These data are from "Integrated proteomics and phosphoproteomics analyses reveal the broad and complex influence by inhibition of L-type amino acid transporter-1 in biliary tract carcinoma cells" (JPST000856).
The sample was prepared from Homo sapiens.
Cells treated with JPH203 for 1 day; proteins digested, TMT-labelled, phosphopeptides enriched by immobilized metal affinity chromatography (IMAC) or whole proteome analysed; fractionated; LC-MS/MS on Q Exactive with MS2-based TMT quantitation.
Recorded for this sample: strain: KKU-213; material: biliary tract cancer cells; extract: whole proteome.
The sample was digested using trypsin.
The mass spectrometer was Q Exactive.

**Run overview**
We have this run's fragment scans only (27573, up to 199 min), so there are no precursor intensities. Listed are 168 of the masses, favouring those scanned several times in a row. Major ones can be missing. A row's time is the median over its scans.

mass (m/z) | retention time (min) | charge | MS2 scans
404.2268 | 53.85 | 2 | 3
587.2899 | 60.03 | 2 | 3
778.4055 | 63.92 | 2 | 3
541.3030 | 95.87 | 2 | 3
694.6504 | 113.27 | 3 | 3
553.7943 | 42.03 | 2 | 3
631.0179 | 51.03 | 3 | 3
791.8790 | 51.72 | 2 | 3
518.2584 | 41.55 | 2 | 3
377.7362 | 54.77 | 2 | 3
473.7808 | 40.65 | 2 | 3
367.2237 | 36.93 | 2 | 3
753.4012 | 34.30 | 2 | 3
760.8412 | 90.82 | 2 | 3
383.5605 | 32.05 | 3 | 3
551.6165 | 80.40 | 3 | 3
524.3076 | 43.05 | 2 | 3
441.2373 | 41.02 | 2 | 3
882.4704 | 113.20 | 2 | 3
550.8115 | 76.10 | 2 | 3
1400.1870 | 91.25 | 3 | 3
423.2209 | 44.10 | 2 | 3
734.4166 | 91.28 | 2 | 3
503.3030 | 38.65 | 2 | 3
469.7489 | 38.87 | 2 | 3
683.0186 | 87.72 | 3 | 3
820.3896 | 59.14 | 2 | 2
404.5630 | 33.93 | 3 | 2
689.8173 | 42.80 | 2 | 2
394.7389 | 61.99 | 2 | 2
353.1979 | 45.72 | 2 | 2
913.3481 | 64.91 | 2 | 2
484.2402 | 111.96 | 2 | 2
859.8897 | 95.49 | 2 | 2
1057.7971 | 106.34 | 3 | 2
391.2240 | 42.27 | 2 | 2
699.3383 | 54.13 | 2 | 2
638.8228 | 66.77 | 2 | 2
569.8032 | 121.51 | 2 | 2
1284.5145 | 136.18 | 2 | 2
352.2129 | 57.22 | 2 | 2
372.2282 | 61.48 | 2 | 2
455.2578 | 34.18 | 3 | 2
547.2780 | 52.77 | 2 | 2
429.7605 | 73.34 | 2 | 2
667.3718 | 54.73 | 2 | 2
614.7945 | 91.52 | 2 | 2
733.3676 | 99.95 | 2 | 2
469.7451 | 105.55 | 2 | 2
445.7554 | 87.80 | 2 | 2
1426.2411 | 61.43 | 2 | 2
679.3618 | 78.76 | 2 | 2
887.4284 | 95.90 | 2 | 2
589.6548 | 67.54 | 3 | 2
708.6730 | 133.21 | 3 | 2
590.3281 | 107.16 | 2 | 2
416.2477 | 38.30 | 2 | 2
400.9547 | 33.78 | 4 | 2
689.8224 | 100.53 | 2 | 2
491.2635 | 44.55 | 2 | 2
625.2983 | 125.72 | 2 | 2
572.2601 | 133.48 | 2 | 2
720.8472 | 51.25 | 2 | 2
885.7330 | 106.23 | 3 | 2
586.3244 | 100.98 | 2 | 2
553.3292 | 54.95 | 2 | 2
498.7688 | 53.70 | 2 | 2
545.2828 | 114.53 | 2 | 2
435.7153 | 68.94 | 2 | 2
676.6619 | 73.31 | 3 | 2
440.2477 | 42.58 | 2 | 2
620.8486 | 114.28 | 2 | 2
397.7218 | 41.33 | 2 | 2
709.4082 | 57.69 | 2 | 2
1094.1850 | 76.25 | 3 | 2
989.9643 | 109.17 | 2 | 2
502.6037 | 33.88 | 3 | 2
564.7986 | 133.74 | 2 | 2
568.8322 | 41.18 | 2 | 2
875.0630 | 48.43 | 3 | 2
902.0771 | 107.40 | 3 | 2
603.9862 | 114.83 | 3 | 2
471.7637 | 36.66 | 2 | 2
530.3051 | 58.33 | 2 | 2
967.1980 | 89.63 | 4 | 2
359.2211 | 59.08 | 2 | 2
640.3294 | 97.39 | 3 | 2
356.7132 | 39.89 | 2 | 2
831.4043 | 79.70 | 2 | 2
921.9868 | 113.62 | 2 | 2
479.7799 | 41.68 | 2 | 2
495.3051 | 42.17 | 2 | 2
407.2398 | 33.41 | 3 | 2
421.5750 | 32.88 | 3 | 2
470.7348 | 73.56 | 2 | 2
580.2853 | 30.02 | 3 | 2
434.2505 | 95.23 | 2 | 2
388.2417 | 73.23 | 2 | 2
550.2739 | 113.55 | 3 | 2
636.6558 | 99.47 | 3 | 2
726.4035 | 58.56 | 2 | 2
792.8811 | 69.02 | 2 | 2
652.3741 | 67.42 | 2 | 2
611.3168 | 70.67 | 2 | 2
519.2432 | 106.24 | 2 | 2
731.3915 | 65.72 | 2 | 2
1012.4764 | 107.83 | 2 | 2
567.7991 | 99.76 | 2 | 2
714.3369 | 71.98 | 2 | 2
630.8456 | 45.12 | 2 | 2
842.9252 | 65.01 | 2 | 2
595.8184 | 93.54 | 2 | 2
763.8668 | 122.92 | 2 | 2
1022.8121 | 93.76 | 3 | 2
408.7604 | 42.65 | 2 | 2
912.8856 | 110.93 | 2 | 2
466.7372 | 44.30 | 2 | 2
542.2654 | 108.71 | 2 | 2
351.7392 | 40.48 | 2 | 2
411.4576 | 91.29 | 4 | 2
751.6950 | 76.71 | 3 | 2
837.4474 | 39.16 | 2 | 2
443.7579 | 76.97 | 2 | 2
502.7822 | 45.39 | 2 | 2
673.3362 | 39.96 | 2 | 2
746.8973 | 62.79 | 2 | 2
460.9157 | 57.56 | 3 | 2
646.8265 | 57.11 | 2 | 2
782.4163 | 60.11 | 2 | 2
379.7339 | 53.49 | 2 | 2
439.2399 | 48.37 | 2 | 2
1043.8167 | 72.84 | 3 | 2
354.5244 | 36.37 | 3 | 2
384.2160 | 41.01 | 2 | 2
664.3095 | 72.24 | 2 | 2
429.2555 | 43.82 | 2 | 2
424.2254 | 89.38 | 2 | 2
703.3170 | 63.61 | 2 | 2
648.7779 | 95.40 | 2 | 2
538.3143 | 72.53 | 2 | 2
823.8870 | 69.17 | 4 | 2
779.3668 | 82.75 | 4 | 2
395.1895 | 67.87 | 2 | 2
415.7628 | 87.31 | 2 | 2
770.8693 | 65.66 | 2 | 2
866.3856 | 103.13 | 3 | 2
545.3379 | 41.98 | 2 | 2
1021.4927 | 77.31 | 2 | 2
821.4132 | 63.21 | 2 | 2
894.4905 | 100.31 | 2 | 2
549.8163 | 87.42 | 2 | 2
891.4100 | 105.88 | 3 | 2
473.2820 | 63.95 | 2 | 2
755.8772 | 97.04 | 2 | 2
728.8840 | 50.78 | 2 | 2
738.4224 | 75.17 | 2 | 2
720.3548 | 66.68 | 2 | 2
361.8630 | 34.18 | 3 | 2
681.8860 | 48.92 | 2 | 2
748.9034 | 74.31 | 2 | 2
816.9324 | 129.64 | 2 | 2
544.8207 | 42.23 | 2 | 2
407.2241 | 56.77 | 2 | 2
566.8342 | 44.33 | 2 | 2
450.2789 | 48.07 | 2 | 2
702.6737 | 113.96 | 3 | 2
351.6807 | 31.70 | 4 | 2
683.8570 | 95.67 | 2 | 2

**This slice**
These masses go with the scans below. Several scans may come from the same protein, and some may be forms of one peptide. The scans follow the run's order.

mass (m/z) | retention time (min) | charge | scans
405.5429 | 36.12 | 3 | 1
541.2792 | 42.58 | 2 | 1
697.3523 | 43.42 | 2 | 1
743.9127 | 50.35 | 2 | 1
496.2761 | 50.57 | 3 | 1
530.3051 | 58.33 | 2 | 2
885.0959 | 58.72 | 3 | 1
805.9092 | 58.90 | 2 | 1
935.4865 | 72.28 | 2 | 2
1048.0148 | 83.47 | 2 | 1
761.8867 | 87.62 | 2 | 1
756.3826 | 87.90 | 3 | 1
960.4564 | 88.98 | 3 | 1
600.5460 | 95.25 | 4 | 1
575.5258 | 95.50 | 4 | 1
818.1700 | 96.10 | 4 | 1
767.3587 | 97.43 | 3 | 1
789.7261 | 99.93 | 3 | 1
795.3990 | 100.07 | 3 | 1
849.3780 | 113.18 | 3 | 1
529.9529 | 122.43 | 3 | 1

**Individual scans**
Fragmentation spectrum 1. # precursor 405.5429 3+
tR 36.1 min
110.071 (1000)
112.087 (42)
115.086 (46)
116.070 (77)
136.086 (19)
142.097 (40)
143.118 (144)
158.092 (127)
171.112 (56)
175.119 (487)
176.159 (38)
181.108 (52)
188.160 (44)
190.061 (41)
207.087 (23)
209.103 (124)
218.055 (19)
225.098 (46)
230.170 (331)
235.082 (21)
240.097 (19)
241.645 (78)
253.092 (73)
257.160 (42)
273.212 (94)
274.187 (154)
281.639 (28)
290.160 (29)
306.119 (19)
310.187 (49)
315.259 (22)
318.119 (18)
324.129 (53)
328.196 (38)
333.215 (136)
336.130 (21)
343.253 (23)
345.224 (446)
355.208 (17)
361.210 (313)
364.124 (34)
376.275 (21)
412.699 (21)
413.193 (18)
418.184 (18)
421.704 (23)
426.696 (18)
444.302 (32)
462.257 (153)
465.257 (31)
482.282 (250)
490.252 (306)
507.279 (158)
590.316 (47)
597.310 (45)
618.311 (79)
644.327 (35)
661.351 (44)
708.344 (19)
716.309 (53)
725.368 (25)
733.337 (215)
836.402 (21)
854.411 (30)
Candidate sequences:
#1 [TMT6plex]-MEQDHAVR, probability 99%
Annotated peaks: y1 (175.119), y2 (274.187), y3 (345.224), y4 (482.282), y4++ (241.645), y5 (597.310), y6 (725.368), y7 (854.411), b1 (361.210), b2 (490.252), b3 (618.311), b4 (733.337), y1-NH3 (158.092), y2-NH3 (257.160), y3-NH3 (328.196), y4-NH3 (465.257), y6-NH3 (708.344), y7-H2O (836.402), b4-NH3 (716.309), b5-H2O++ (426.696), a1 (333.215), a2 (462.257), a3 (590.316), int(AV-CO) (143.118), int(AV) (171.112), int(HA-CO) (181.108), int(HA) (209.103), int(DH-CO) (225.098), int(DH) (253.092), int(DHA) (324.129), imm H (110.071), imm R-NH3 (112.087), cleaved tag (230.170)

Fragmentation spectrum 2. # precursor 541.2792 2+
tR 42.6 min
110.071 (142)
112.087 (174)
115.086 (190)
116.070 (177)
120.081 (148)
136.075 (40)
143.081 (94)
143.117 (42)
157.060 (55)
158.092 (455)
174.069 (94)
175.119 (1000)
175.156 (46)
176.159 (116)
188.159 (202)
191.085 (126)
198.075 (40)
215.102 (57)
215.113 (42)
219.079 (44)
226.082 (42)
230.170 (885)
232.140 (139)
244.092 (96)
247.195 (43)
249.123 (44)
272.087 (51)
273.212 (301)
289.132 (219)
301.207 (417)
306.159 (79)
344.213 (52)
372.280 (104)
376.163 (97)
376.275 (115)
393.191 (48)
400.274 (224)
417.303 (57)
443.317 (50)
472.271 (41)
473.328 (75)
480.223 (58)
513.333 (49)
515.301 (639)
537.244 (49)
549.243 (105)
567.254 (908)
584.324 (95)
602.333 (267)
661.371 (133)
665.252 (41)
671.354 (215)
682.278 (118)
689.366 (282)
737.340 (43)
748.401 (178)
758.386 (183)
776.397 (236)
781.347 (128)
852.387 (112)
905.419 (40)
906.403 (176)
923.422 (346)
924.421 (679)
Candidate sequences:
#1 [TMT6plex]-AVDSSSMR, probability 99%
Annotated peaks: y1 (175.119), y2 (306.159), y3 (393.191), y4 (480.223), y5 (567.254), y6 (682.278), y7 (781.347), b1 (301.207), b2 (400.274), b3 (515.301), b4 (602.333), b5 (689.366), b6 (776.397), y1-NH3 (158.092), y2-NH3 (289.132), y3-NH3 (376.163), y5-H2O (549.243), y6-NH3 (665.252), b4-H2O (584.324), b5-H2O (671.354), b6-H2O (758.386), a1 (273.212), a2 (372.280), a5 (661.371), a6 (748.401), int(SM-CO) (191.085), int(VD) (215.102), int(SM) (219.079), imm R-NH3 (112.087), cleaved tag (230.170)

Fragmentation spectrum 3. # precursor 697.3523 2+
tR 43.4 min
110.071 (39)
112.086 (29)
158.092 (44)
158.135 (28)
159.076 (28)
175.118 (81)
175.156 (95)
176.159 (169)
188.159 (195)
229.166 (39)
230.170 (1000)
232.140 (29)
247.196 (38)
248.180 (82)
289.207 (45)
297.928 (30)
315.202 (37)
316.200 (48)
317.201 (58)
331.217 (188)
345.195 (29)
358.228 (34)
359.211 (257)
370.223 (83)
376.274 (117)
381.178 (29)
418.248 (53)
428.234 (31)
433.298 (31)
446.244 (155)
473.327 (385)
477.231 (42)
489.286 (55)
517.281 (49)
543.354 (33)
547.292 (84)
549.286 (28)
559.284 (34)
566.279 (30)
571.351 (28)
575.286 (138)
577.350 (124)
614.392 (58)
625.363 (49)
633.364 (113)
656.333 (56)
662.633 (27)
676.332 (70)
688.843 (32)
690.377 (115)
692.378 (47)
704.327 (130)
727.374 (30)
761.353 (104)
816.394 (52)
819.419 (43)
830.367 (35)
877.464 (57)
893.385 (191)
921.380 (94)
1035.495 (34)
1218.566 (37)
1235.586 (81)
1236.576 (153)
Candidate sequences:
#1 [TMT6plex]-ESEEGC[Carbamidomethyl]PK[TMT6plex], probability 99%
Annotated peaks: y1 (376.274), y2 (473.327), y3 (633.364), y4 (690.377), y5 (819.419), y7 (1035.495), b1 (359.211), b2 (446.244), b3 (575.286), b4 (704.327), b5 (761.353), b6 (921.380), b2-H2O (428.234), a1 (331.217), a2 (418.248), a3 (547.292), a4 (676.332), a6 (893.385), parent-NH3++ (688.843), cleaved tag (230.170)

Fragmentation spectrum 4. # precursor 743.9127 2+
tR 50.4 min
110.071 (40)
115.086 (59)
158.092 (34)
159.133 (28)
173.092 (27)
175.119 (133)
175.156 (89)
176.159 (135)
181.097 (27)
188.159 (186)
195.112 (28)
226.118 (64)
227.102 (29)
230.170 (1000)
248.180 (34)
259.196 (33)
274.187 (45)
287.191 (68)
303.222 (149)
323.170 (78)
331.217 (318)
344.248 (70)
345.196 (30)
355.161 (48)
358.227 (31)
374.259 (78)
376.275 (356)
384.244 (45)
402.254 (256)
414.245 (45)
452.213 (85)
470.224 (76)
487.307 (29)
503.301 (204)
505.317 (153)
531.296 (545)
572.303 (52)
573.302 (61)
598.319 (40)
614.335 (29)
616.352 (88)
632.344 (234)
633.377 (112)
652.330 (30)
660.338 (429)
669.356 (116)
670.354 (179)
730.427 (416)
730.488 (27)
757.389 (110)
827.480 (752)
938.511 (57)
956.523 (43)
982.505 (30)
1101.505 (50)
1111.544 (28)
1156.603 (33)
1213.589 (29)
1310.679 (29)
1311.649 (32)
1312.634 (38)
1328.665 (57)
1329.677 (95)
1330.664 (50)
Candidate sequences:
#1 [TMT6plex]-TAEEPPQEK[TMT6plex], probability 99%
Annotated peaks: y1 (376.275), y2 (505.317), y3 (633.377), y4 (730.427), y5 (827.480), y5++ (414.245), y6 (956.523), y8 (1156.603), b1 (331.217), b2 (402.254), b3 (531.296), b4 (660.338), b5 (757.389), b7 (982.505), b8 (1111.544), y2-H2O (487.307), y3-NH3 (616.352), y6-H2O (938.511), b2-H2O (384.244), a1 (303.222), a2 (374.259), a3 (503.301), a4 (632.344), int(PP) (195.112), int(PQ) (226.118), int(EP) (227.102), int(PPQ) (323.170), int(PQE) (355.161), int(EPPQ) (452.213), cleaved tag (230.170)

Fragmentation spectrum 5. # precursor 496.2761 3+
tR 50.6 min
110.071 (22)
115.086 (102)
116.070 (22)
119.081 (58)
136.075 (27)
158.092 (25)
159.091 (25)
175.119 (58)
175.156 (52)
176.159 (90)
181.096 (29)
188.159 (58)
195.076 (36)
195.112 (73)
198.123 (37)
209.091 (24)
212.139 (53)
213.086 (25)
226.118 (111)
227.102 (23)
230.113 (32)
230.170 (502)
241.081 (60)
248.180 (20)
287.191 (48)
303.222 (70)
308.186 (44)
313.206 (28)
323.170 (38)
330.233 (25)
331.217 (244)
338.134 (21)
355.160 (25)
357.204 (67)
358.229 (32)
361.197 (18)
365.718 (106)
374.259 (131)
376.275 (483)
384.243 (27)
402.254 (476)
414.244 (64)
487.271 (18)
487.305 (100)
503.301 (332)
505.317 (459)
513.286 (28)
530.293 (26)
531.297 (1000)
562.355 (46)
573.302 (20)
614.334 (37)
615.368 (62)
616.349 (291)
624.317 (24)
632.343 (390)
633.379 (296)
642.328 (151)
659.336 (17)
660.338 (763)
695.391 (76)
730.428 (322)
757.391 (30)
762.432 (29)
The same neutral mass as scan 4, in a different charge state and at about the same time. Recurring here: that scan's b3, b4, b5, y1, y2, y3, y4 and y5++.
Candidate sequences:
#1 [TMT6plex]-TAEEPPQEK[TMT6plex], probability 99%
Annotated peaks: y1 (376.275), y2 (505.317), y3 (633.379), y4 (730.428), y4++ (365.718), y5++ (414.244), b1 (331.217), b2 (402.254), b3 (531.297), b4 (660.338), b5 (757.391), y2-H2O (487.305), y3-H2O (615.368), y3-NH3 (616.349), y3-H2O++ (308.186), y4-NH3++ (357.204), b2-H2O (384.243), b3-H2O (513.286), b4-H2O (642.328), a1 (303.222), a2 (374.259), a3 (503.301), a4 (632.343), int(PP) (195.112), int(PQ-CO) (198.123), int(EP-H2O) (209.091), int(PQ) (226.118), int(EP) (227.102), int(PPQ) (323.170), int(PQE) (355.160), cleaved tag (230.170)

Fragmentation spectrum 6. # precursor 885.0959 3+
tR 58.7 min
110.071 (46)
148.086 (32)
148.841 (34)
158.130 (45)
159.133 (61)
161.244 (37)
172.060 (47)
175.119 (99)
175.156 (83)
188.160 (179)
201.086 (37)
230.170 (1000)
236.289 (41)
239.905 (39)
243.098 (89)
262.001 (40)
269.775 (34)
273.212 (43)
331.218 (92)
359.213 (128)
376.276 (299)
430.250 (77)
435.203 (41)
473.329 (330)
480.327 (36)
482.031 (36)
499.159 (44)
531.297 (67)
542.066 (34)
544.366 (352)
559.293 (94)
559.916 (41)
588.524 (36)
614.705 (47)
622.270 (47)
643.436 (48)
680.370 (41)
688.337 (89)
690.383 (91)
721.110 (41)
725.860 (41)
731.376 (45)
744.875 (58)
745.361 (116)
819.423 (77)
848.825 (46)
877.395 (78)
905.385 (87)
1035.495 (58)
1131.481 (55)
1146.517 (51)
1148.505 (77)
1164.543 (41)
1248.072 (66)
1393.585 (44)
Candidate sequences:
#1 [TMT6plex]-EAEEGC[Carbamidomethyl]PEK[TMT6plex]ESEEGC[Carbamidomethyl]PK[TMT6plex] selected as M+1, probability 99%
Annotated peaks: y1 (376.276), y2 (473.329), y4 (690.383), y5 (819.423), y7 (1035.495), y8 (1164.543), b1 (359.213), b2 (430.250), b3 (559.293), b4 (688.337), b5 (745.361), b6 (905.385), b8 (1131.481), b9++ (744.875), a1 (331.218), a3 (531.297), a6 (877.395), cleaved tag (230.170)

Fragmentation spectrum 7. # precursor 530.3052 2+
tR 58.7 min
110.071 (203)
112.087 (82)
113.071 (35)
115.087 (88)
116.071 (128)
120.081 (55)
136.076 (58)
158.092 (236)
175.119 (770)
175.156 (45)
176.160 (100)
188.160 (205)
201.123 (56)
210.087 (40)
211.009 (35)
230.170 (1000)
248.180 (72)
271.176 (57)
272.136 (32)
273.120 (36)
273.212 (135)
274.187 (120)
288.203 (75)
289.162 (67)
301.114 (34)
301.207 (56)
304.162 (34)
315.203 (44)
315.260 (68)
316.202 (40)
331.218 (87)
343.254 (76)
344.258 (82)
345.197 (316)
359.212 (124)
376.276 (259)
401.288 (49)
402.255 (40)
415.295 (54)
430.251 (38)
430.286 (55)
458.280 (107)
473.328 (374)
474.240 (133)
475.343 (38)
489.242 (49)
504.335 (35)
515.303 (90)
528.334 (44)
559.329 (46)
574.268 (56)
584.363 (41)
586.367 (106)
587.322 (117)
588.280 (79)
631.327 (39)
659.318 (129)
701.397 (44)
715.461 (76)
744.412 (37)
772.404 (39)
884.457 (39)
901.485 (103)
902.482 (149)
Candidate sequences: unknown

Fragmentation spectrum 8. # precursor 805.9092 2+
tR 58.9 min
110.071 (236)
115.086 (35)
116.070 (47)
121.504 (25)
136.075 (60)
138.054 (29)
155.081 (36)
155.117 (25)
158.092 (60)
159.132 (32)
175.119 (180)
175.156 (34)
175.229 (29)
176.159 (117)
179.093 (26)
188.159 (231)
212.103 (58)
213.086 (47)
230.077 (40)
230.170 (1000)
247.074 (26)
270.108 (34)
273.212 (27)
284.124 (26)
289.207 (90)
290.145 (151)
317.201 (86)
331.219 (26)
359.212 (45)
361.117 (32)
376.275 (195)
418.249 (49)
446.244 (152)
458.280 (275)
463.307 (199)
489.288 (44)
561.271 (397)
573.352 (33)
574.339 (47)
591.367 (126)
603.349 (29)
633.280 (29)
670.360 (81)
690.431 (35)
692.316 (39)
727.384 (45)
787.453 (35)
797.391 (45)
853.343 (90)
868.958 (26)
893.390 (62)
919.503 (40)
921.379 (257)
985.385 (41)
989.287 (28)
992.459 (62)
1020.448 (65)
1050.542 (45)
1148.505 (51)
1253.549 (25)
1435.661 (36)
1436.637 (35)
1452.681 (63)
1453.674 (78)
Candidate sequences:
#1 [TMT6plex]-SEDMDNVQSK[TMT6plex], probability 99%
Annotated peaks: y1 (376.275), y2 (463.307), y3 (591.367), y4 (690.431), y6 (919.503), y7 (1050.542), b1 (317.201), b2 (446.244), b3 (561.271), b4 (692.316), b6 (921.379), b7 (1020.448), b8 (1148.505), y3-H2O (573.352), y3-NH3 (574.339), y5-NH3 (787.453), a1 (289.207), a2 (418.249), a6 (893.390), a7 (992.459), parent-NH3++ (797.391), int(MDN) (361.117), cleaved tag (230.170)

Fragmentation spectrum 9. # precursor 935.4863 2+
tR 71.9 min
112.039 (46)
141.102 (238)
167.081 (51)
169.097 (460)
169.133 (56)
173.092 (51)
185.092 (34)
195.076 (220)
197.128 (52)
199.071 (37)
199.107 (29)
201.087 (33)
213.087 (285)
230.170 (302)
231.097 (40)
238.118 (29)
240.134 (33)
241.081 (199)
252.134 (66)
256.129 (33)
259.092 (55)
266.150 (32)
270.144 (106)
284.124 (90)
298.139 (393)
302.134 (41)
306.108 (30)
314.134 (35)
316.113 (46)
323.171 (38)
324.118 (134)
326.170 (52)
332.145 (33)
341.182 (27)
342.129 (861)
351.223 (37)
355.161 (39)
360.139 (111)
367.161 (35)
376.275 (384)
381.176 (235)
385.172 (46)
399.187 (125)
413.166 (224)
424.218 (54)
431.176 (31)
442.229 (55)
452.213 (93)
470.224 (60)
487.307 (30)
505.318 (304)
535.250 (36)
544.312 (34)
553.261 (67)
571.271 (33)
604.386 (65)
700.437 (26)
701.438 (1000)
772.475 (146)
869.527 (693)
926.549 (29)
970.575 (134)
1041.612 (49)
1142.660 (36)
Candidate sequences:
#1 [Acetyl]-SETAPAETATPAPVEK[TMT6plex], probability 99%
Annotated peaks: y1 (376.275), y2 (505.318), y3 (604.386), y4 (701.438), y5 (772.475), y6 (869.527), y7 (970.575), y8 (1041.612), y9 (1142.660), b2 (259.092), b3 (360.139), b4 (431.176), y2-H2O (487.307), b2-H2O (241.081), b3-H2O (342.129), b4-H2O (413.166), a2 (231.097), a3 (332.145), int(AP-CO) (141.102), int(AP) (169.097), int(PV-CO) (169.133), int(TA) (173.092), int(PV) (197.128), int(TP) (199.107), int(AE) (201.087), int(APA) (240.134), int(TAP-H2O) (252.134), int(PAP) (266.150), int(TAP) (270.144), int(ETA-H2O) (284.124), int(PAE) (298.139), int(ETA) (302.134), int(PVE) (326.170), int(TAPA) (341.182), int(ETAP) (399.187), int(PAETA) (470.224), int(PAETAT) (571.271), cleaved tag (230.170)

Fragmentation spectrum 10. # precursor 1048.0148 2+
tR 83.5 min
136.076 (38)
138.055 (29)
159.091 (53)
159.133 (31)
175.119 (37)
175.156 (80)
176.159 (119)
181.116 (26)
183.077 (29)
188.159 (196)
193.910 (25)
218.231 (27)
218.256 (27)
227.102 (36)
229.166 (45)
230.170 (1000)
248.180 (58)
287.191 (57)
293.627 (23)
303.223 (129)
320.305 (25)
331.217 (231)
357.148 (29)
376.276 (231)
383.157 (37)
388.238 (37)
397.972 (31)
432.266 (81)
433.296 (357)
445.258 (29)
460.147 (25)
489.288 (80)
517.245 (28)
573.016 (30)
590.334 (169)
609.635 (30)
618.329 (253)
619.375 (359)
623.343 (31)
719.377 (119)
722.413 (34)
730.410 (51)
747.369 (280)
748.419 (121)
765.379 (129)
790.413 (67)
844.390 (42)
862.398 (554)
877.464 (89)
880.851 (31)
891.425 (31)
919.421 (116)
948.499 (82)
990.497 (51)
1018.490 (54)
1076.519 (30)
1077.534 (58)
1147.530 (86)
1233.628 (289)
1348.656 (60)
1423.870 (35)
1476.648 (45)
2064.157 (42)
Candidate sequences:
#1 [TMT6plex]-TTGEEN[Deamidated]GVEAEEWGK[TMT6plex], probability 99%
Annotated peaks: y1 (376.276), y2 (433.296), y3 (619.375), y4 (748.419), y5 (877.464), y6 (948.499), y7 (1077.534), y9 (1233.628), y10 (1348.656), b1 (331.217), b2 (432.266), b3 (489.288), b4 (618.329), b5 (747.369), b6 (862.398), b7 (919.421), b8 (1018.490), b9 (1147.530), b12 (1476.648), y4-H2O (730.410), b6-H2O (844.390), a1 (303.223), a4 (590.334), a5 (719.377), a7 (891.425), a8 (990.497), imm W (159.091), cleaved tag (230.170)

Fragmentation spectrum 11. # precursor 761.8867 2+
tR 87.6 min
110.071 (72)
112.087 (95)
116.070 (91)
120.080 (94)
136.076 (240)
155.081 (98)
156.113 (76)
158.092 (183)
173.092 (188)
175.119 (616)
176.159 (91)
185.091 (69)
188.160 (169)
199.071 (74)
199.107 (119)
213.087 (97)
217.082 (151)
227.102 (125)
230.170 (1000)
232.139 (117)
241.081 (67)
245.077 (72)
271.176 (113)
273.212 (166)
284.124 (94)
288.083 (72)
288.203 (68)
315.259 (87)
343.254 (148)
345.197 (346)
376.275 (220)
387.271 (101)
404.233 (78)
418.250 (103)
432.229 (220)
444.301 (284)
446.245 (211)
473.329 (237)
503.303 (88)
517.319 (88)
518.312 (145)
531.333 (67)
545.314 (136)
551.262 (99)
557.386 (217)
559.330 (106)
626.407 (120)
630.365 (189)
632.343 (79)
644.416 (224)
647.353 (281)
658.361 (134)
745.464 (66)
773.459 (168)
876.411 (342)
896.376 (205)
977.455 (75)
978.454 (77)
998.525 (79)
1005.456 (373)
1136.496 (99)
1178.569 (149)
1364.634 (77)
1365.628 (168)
Candidate sequences:
#1 [TMT6plex]-DSISEDEMVLR, probability 99%
Annotated peaks: y1 (175.119), y2 (288.203), y3 (387.271), y4 (518.312), y5 (647.353), y8 (978.454), y10 (1178.569), b1 (345.197), b2 (432.229), b3 (545.314), b4 (632.343), b6 (876.411), b7 (1005.456), b8 (1136.496), y1-NH3 (158.092), y2-NH3 (271.176), a2 (404.233), a3 (517.319), a7 (977.455), imm R-NH3 (112.087), cleaved tag (230.170)

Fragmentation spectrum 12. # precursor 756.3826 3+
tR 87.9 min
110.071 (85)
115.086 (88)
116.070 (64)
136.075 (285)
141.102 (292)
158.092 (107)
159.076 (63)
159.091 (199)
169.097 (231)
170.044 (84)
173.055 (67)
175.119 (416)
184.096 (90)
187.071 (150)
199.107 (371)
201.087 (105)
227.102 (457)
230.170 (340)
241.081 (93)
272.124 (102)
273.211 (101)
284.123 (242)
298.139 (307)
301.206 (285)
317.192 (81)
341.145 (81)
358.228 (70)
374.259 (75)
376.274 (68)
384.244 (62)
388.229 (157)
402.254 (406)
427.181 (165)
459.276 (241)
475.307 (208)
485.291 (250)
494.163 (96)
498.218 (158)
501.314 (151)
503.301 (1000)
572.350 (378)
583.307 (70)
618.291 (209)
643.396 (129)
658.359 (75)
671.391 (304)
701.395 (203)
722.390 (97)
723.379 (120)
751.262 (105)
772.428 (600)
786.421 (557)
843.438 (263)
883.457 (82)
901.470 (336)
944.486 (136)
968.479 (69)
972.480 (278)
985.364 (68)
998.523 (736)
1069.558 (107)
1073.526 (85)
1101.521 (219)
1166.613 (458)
Candidate sequences:
#1 [TMT6plex]-ATTPADGEEPAPEAEALAAAR, probability 99%
Annotated peaks: y1 (175.119), y3 (317.192), y4 (388.229), y5 (501.314), y6 (572.350), y7 (701.395), y8 (772.428), y9 (901.470), y10 (998.523), y11 (1069.558), y12 (1166.613), b1 (301.206), b2 (402.254), b3 (503.301), b5 (671.391), b6 (786.421), b7 (843.438), b8 (972.480), b9 (1101.521), y1-NH3 (158.092), y9-H2O (883.457), b2-H2O (384.244), b3-H2O (485.291), a1 (273.211), a2 (374.259), a3 (475.307), a5 (643.396), a8 (944.486), a9 (1073.526), int(PA-CO) (141.102), int(AD-CO) (159.076), int(PA) (169.097), int(DG) (173.055), int(AD) (187.071), int(TP) (199.107), int(EA) (201.087), int(EP) (227.102), int(AEA) (272.124), int(PAD) (284.123), int(EPA) (298.139), int(PADG) (341.145), int(EEPA) (427.181), int(PEAEA) (498.218), cleaved tag (230.170)

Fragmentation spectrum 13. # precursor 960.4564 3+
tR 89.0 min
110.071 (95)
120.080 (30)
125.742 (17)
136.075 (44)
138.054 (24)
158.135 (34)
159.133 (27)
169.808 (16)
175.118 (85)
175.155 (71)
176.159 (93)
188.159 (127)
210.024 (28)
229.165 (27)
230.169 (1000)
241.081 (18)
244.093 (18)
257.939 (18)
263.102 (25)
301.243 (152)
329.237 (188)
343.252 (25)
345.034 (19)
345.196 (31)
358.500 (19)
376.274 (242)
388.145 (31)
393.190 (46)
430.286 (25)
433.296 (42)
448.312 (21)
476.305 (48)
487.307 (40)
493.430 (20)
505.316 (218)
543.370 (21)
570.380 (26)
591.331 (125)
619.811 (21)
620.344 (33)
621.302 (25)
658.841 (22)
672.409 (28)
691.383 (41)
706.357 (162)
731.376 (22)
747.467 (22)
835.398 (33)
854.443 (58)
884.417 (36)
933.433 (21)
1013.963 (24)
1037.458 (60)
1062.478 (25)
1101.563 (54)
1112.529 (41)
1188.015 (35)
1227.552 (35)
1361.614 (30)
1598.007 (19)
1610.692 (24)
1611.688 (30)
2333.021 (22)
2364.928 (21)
Candidate sequences:
#1 [TMT6plex]-VFDDESDEK[TMT6plex]EDEEYADEK[TMT6plex], probability 99%
Annotated peaks: y1 (376.274), y2 (505.316), y3 (620.344), y4 (691.383), y5 (854.443), y7 (1112.529), y8 (1227.552), b1 (329.237), b2 (476.305), b3 (591.331), b4 (706.357), b5 (835.398), b7 (1037.458), b11++ (884.417), b16++ (1188.015), y2-H2O (487.307), a1 (301.243), a2 (448.312), int(FD) (263.102), int(DEK[TMT6plex]E) (731.376), imm F (120.080), imm Y (136.075), cleaved tag (230.169)

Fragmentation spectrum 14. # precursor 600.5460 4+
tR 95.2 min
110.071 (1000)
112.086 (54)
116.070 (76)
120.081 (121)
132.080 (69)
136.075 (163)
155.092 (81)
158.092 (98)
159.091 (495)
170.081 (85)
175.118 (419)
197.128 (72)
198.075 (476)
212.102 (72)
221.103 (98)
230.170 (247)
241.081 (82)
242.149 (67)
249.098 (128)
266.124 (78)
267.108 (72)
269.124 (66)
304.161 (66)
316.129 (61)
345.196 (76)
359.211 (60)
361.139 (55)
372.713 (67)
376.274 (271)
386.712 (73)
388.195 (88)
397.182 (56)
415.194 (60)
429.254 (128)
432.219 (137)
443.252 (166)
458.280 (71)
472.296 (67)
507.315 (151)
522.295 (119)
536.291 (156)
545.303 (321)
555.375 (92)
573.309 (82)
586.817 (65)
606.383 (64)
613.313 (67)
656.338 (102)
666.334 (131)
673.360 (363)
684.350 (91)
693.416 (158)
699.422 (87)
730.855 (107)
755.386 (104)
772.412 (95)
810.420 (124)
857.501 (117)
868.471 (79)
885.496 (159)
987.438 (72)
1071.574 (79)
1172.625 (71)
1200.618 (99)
Candidate sequences:
#1 [TMT6plex]-DREAALWEMEEHQLQER, probability 99%
Annotated peaks: y1 (175.118), y2 (304.161), y3 (432.219), y4 (545.303), y5 (673.360), y6 (810.420), b1 (345.196), b5 (772.412), b5++ (386.712), b6 (885.496), b6++ (443.252), b7 (1071.574), b7++ (536.291), b8 (1200.618), b9++ (666.334), b10++ (730.855), y1-NH3 (158.092), y3-NH3 (415.194), y5-NH3 (656.338), b2-H2O++ (242.149), b3-NH3 (613.313), b4-NH3 (684.350), b5-NH3 (755.386), b6-NH3 (868.471), a6 (857.501), a8 (1172.625), int(EH-H2O) (249.098), int(HQ) (266.124), int(EH) (267.108), int(WE) (316.129), imm H (110.071), imm R-NH3 (112.086), imm W (159.091), cleaved tag (230.170)

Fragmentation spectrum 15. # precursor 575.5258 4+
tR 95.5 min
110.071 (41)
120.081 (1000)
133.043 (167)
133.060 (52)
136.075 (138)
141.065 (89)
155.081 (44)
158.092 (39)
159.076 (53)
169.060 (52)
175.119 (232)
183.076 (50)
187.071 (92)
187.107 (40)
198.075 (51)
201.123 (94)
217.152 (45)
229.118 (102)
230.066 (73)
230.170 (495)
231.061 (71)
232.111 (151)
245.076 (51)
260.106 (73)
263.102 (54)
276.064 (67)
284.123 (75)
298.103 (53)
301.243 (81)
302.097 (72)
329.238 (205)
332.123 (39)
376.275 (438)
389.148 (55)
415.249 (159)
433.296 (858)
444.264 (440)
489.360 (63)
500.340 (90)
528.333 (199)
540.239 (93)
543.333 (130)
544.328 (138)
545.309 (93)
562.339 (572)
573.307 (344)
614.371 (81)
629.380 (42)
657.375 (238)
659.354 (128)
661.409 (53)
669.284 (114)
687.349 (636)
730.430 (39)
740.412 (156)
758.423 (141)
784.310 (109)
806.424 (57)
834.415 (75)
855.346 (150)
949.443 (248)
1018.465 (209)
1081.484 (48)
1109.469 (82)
Candidate sequences:
#1 [TMT6plex]-VDENFDC[Carbamidomethyl]VEADDVEGK[TMT6plex], probability 99%
Annotated peaks: y1 (376.275), y2 (433.296), y2++ (217.152), y3 (562.339), y4 (661.409), b1 (329.238), b2 (444.264), b3 (573.307), b4 (687.349), b5 (834.415), b6 (949.443), b7 (1109.469), y3-H2O (544.328), y5-H2O (758.423), a1 (301.243), a3 (545.309), a4 (659.354), a5 (806.424), a7 (1081.484), int(AD-CO) (159.076), int(AD) (187.071), int(VE-CO) (201.123), int(VE) (229.118), int(DD) (231.061), int(C[Carbamidomethyl]V-CO) (232.111), int(DE) (245.076), int(C[Carbamidomethyl]V) (260.106), int(FD) (263.102), int(DC[Carbamidomethyl]) (276.064), int(ADD) (302.097), int(C[Carbamidomethyl]VE) (389.148), imm F (120.081), imm C(cam) (133.043), cleaved tag (230.170)

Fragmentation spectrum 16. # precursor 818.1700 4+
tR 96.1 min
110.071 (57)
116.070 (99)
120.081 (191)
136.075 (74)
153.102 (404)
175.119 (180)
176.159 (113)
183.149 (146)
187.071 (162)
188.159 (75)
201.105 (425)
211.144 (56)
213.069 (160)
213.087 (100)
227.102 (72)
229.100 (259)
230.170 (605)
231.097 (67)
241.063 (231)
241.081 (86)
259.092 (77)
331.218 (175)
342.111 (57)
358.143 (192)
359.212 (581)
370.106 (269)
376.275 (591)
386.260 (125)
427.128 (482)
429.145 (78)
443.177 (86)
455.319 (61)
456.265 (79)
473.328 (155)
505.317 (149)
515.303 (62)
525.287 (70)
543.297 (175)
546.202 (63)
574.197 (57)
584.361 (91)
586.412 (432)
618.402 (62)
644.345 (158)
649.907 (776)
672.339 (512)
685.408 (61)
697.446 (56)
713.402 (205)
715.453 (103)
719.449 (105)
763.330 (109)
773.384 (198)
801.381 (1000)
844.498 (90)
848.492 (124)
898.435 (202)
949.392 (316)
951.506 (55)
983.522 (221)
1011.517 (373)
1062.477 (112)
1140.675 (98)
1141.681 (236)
Candidate sequences:
#1 [TMT6plex]-EPSEEPLPMETEEEDPK[TMT6plex]EEPIK[TMT6plex], probability 99%
Annotated peaks: y1 (376.275), y3 (586.412), y4 (715.453), y5 (844.498), y7++ (649.907), y12++ (951.506), b1 (359.212), b2 (456.265), b3 (543.297), b4 (672.339), b5 (801.381), b6 (898.435), b7 (1011.517), y4-H2O (697.446), b3-H2O (525.287), a1 (331.218), a3 (515.303), a4 (644.345), a5 (773.384), a7 (983.522), int(PL-CO) (183.149), int(PM-CO) (201.105), int(PL) (211.144), int(DP) (213.087), int(EP) (227.102), int(PM) (229.100), int(ET) (231.097), int(EE-H2O) (241.081), int(EE) (259.092), int(PME) (358.143), int(PSEE) (443.177), int(PK[TMT6plex]) (455.319), int(PK[TMT6plex]E) (584.361), int(PK[TMT6plex]EE) (713.402), cleaved tag (230.170)

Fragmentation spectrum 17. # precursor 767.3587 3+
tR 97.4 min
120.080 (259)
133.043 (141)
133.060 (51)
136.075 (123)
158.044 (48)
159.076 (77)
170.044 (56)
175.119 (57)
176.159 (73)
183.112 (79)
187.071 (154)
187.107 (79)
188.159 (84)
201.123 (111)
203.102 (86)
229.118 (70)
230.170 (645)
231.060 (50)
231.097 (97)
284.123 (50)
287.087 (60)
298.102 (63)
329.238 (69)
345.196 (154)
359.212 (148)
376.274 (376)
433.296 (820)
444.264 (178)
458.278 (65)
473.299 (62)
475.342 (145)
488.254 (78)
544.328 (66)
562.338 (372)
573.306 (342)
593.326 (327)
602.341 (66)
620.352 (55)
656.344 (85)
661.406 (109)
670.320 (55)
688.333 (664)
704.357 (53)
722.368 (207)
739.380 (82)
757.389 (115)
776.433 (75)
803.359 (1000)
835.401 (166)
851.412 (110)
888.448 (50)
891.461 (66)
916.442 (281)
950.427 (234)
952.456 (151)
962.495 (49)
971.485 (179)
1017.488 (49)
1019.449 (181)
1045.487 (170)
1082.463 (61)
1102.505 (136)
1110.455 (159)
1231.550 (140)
Compared with scan 15, the neutral mass is about 0.98 Da heavier. The peaks in common include scan 15's b1, b2, b3, y1, y2, y3 and y4. Moved by the same mass: that scan's b4 to 688.333, b5 to 835.401, b6 to 950.427, b7 to 1110.455.
Candidate sequences:
#1 [TMT6plex]-VDEN[Deamidated]FDC[Carbamidomethyl]VEADDVEGK[TMT6plex], probability 99%
Annotated peaks: y1 (376.274), y2 (433.296), y3 (562.338), y4 (661.406), y5 (776.433), y6 (891.461), y7 (962.495), b1 (329.238), b2 (444.264), b3 (573.306), b4 (688.333), b5 (835.401), b6 (950.427), b7 (1110.455), y3-H2O (544.328), b4-H2O (670.320), a7 (1082.463), imm F (120.080), imm C(cam) (133.043), cleaved tag (230.170)

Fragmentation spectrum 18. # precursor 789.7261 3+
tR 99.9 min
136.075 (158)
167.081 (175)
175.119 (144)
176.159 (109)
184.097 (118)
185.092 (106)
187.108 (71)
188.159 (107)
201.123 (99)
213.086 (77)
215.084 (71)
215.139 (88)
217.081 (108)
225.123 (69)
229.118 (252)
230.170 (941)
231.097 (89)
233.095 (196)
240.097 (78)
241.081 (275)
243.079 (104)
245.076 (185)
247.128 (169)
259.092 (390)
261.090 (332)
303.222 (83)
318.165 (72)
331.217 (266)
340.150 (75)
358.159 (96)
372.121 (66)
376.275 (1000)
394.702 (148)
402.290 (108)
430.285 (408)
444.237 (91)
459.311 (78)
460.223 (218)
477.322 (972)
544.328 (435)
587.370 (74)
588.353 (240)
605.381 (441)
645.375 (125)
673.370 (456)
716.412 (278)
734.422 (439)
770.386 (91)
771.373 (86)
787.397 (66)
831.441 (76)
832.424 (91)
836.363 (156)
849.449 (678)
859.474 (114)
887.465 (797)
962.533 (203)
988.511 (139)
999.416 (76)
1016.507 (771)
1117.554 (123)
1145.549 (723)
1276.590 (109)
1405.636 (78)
Candidate sequences:
#1 [TMT6plex]-TVNEDVEEMEIDEQTK[TMT6plex], probability 99%
Annotated peaks: y1 (376.275), y2 (477.322), y3 (605.381), y4 (734.422), y5 (849.449), y6 (962.533), b1 (331.217), b2 (430.285), b3 (544.328), b4 (673.370), b6 (887.465), b7 (1016.507), b8 (1145.549), b9 (1276.590), b10 (1405.636), y2-H2O (459.311), y3-H2O (587.370), y3-NH3 (588.353), y4-H2O (716.412), y5-H2O (831.441), y5-NH3 (832.424), b5-H2O (770.386), b5-NH3 (771.373), a1 (303.222), a2 (402.290), a4 (645.375), a6 (859.474), a7 (988.511), a8 (1117.554), int(VE-CO) (201.123), int(ED-CO) (217.081), int(VE) (229.118), int(EE-CO) (231.097), int(EM-CO) (233.095), int(EE-H2O) (241.081), int(EM-H2O) (243.079), int(ED) (245.076), int(EE) (259.092), int(EM) (261.090), int(VEE-H2O) (340.150), int(VEE) (358.159), cleaved tag (230.170)

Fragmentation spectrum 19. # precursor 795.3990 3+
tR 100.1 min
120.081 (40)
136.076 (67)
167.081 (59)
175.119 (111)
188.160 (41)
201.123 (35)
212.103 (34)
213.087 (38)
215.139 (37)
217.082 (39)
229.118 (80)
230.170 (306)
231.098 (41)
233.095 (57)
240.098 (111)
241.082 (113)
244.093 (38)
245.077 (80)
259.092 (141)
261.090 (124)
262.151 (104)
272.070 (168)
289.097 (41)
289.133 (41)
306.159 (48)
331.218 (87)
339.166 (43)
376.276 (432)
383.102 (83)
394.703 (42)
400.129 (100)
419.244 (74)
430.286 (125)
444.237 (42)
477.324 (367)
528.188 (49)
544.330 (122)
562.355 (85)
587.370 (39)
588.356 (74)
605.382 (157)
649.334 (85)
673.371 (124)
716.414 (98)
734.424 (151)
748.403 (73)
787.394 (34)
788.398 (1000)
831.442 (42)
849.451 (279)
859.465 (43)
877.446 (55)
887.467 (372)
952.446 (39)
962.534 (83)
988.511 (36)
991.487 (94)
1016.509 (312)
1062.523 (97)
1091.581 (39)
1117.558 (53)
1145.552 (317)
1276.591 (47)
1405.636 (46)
Candidate sequences:
#1 [TMT6plex]-TVNEDVEEM[Oxidation]EIDEQTK[TMT6plex] selected as M+1, probability 90%
Annotated peaks: y1 (376.276), y2 (477.324), y3 (605.382), y4 (734.424), y5 (849.451), y6 (962.534), y7 (1091.581), b1 (331.218), b2 (430.286), b3 (544.330), b4 (673.371), b5 (788.398), b6 (887.467), b7 (1016.509), b8 (1145.552), y3-H2O (587.370), y3-NH3 (588.356), y4-H2O (716.414), y5-H2O (831.442), a7 (988.511), a8 (1117.558), int(VE-CO) (201.123), int(ED-CO) (217.082), int(VE) (229.118), int(EE-CO) (231.098), int(EE-H2O) (241.082), int(NE) (244.093), int(ED) (245.077), int(EE) (259.092), cleaved tag (230.170)

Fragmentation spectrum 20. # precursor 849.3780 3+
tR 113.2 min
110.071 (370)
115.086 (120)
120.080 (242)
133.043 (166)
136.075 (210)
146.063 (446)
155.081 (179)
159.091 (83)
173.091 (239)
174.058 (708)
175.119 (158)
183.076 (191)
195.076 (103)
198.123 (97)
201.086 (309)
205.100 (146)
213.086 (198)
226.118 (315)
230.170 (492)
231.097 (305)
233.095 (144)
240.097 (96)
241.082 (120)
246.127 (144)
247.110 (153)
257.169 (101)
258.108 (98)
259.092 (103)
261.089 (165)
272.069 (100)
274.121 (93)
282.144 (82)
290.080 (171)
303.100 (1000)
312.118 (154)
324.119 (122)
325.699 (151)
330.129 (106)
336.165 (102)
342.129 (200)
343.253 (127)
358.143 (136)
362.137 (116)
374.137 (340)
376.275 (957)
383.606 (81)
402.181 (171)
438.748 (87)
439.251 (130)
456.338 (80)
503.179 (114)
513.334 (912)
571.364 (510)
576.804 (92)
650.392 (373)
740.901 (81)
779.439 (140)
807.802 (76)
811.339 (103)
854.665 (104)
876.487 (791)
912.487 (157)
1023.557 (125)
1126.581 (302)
Candidate sequences:
#1 [Acetyl]-MEAEETMEC[Carbamidomethyl]LQEFPEHHK[TMT6plex], probability 99%
Annotated peaks: y1 (376.275), y2 (513.334), y2++ (257.169), y3 (650.392), y3++ (325.699), y4 (779.439), y5 (876.487), y5++ (438.748), y6 (1023.557), y7++ (576.804), b1 (174.058), b2 (303.100), b3 (374.137), b4 (503.179), a1 (146.063), int(EA-CO) (173.091), int(EA-H2O) (183.076), int(EA) (201.086), int(TM-CO) (205.100), int(ET-H2O) (213.086), int(ET) (231.097), int(TM) (233.095), int(QE-H2O) (240.097), int(EE-H2O) (241.082), int(C[Carbamidomethyl]L-CO) (246.127), int(QE) (258.108), int(EE) (259.092), int(ME) (261.089), int(EC[Carbamidomethyl]-H2O) (272.069), int(C[Carbamidomethyl]L) (274.121), int(EC[Carbamidomethyl]) (290.080), int(EAE-H2O) (312.118), int(EAE) (330.129), int(ETM) (362.137), int(C[Carbamidomethyl]LQ) (402.181), imm H (110.071), imm F (120.080), imm C(cam) (133.043), cleaved tag (230.170)

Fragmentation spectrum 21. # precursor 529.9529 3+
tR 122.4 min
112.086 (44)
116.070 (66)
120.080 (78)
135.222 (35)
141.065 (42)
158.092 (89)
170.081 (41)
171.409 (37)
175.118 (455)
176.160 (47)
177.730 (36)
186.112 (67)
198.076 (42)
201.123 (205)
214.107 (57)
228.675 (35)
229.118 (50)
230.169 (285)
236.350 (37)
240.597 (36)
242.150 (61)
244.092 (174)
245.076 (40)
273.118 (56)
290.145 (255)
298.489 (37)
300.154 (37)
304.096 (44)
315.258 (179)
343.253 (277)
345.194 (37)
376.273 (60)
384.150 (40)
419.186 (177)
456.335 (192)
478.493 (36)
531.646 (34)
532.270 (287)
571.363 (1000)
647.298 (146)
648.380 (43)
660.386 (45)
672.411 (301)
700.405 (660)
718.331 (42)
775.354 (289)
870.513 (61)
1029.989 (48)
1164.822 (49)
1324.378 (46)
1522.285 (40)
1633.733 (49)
Candidate sequences:
#1 [TMT6plex]-ILDEIGADIEDR, probability 99%
Annotated peaks: y1 (175.118), y2 (290.145), y3 (419.186), y4 (532.270), y5 (647.298), y6 (718.331), y7 (775.354), b1 (343.253), b2 (456.335), b3 (571.363), b4 (700.405), b6 (870.513), y1-NH3 (158.092), y2-NH3 (273.118), a1 (315.258), a4 (672.411), int(LD-CO) (201.123), int(LD) (229.118), int(IGA) (242.150), int(GAD) (244.092), int(DE) (245.076), int(EIG) (300.154), imm R-NH3 (112.086), cleaved tag (230.169)

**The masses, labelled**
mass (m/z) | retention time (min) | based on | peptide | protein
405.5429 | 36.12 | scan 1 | [TMT6plex]-MEQDHAVR | STK10
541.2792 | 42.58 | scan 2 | [TMT6plex]-AVDSSSMR | TCERG1
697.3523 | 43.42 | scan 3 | [TMT6plex]-ESEEGC[Carbamidomethyl]PK[TMT6plex] | HTATSF1
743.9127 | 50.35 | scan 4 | [TMT6plex]-TAEEPPQEK[TMT6plex] | HTATSF1
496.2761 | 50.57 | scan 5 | [TMT6plex]-TAEEPPQEK[TMT6plex] | HTATSF1
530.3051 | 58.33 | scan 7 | unlabelled | -
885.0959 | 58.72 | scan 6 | [TMT6plex]-EAEEGC[Carbamidomethyl]PEK[TMT6plex]ESEEGC[Carbamidomethyl]PK[TMT6plex] selected as M+1 | HTATSF1
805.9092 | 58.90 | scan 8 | [TMT6plex]-SEDMDNVQSK[TMT6plex] | ATF7IP
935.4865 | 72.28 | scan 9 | [Acetyl]-SETAPAETATPAPVEK[TMT6plex] | H1-5
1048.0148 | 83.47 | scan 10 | [TMT6plex]-TTGEEN[Deamidated]GVEAEEWGK[TMT6plex] | DNM1L
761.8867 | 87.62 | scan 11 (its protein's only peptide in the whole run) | [TMT6plex]-DSISEDEMVLR | WDTC1 (rests on one peptide)
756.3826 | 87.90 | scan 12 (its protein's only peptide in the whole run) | [TMT6plex]-ATTPADGEEPAPEAEALAAAR | TP53RK (rests on one peptide)
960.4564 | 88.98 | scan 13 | [TMT6plex]-VFDDESDEK[TMT6plex]EDEEYADEK[TMT6plex] | HTATSF1
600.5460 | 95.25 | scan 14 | [TMT6plex]-DREAALWEMEEHQLQER | STK10
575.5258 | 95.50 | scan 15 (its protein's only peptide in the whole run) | [TMT6plex]-VDENFDC[Carbamidomethyl]VEADDVEGK[TMT6plex] | HAT1 (rests on one peptide)
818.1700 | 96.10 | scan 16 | [TMT6plex]-EPSEEPLPMETEEEDPK[TMT6plex]EEPIK[TMT6plex] | TCERG1
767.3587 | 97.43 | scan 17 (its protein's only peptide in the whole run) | [TMT6plex]-VDEN[Deamidated]FDC[Carbamidomethyl]VEADDVEGK[TMT6plex] | HAT1 (rests on one peptide)
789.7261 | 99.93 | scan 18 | [TMT6plex]-TVNEDVEEMEIDEQTK[TMT6plex] | BAZ1A
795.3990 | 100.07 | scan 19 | [TMT6plex]-TVNEDVEEM[Oxidation]EIDEQTK[TMT6plex] selected as M+1 | BAZ1A
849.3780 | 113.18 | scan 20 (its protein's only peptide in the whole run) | [Acetyl]-MEAEETMEC[Carbamidomethyl]LQEFPEHHK[TMT6plex] | ZNF131 (rests on one peptide)
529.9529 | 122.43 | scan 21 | [TMT6plex]-ILDEIGADIEDR | PYCR1

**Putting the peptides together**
- Scans 1 and 14: 2 peptides of Serine/threonine-protein kinase 10 (STK10, O94804). These scans cover residues 627-634 and 738-754 of its 968 residues.
- Scans 2 and 16: 2 peptides of Transcription elongation regulator 1 (TCERG1, O14776). These scans cover residues 479-500 and 829-836 of its 1098 residues.
- Scans 3, 4, 5, 6 and 13: 4 peptides of 17S U2 SnRNP complex component HTATSF1 (HTATSF1, O43719). These scans cover residues 96-104, 457-473 and 637-654 of its 755 residues.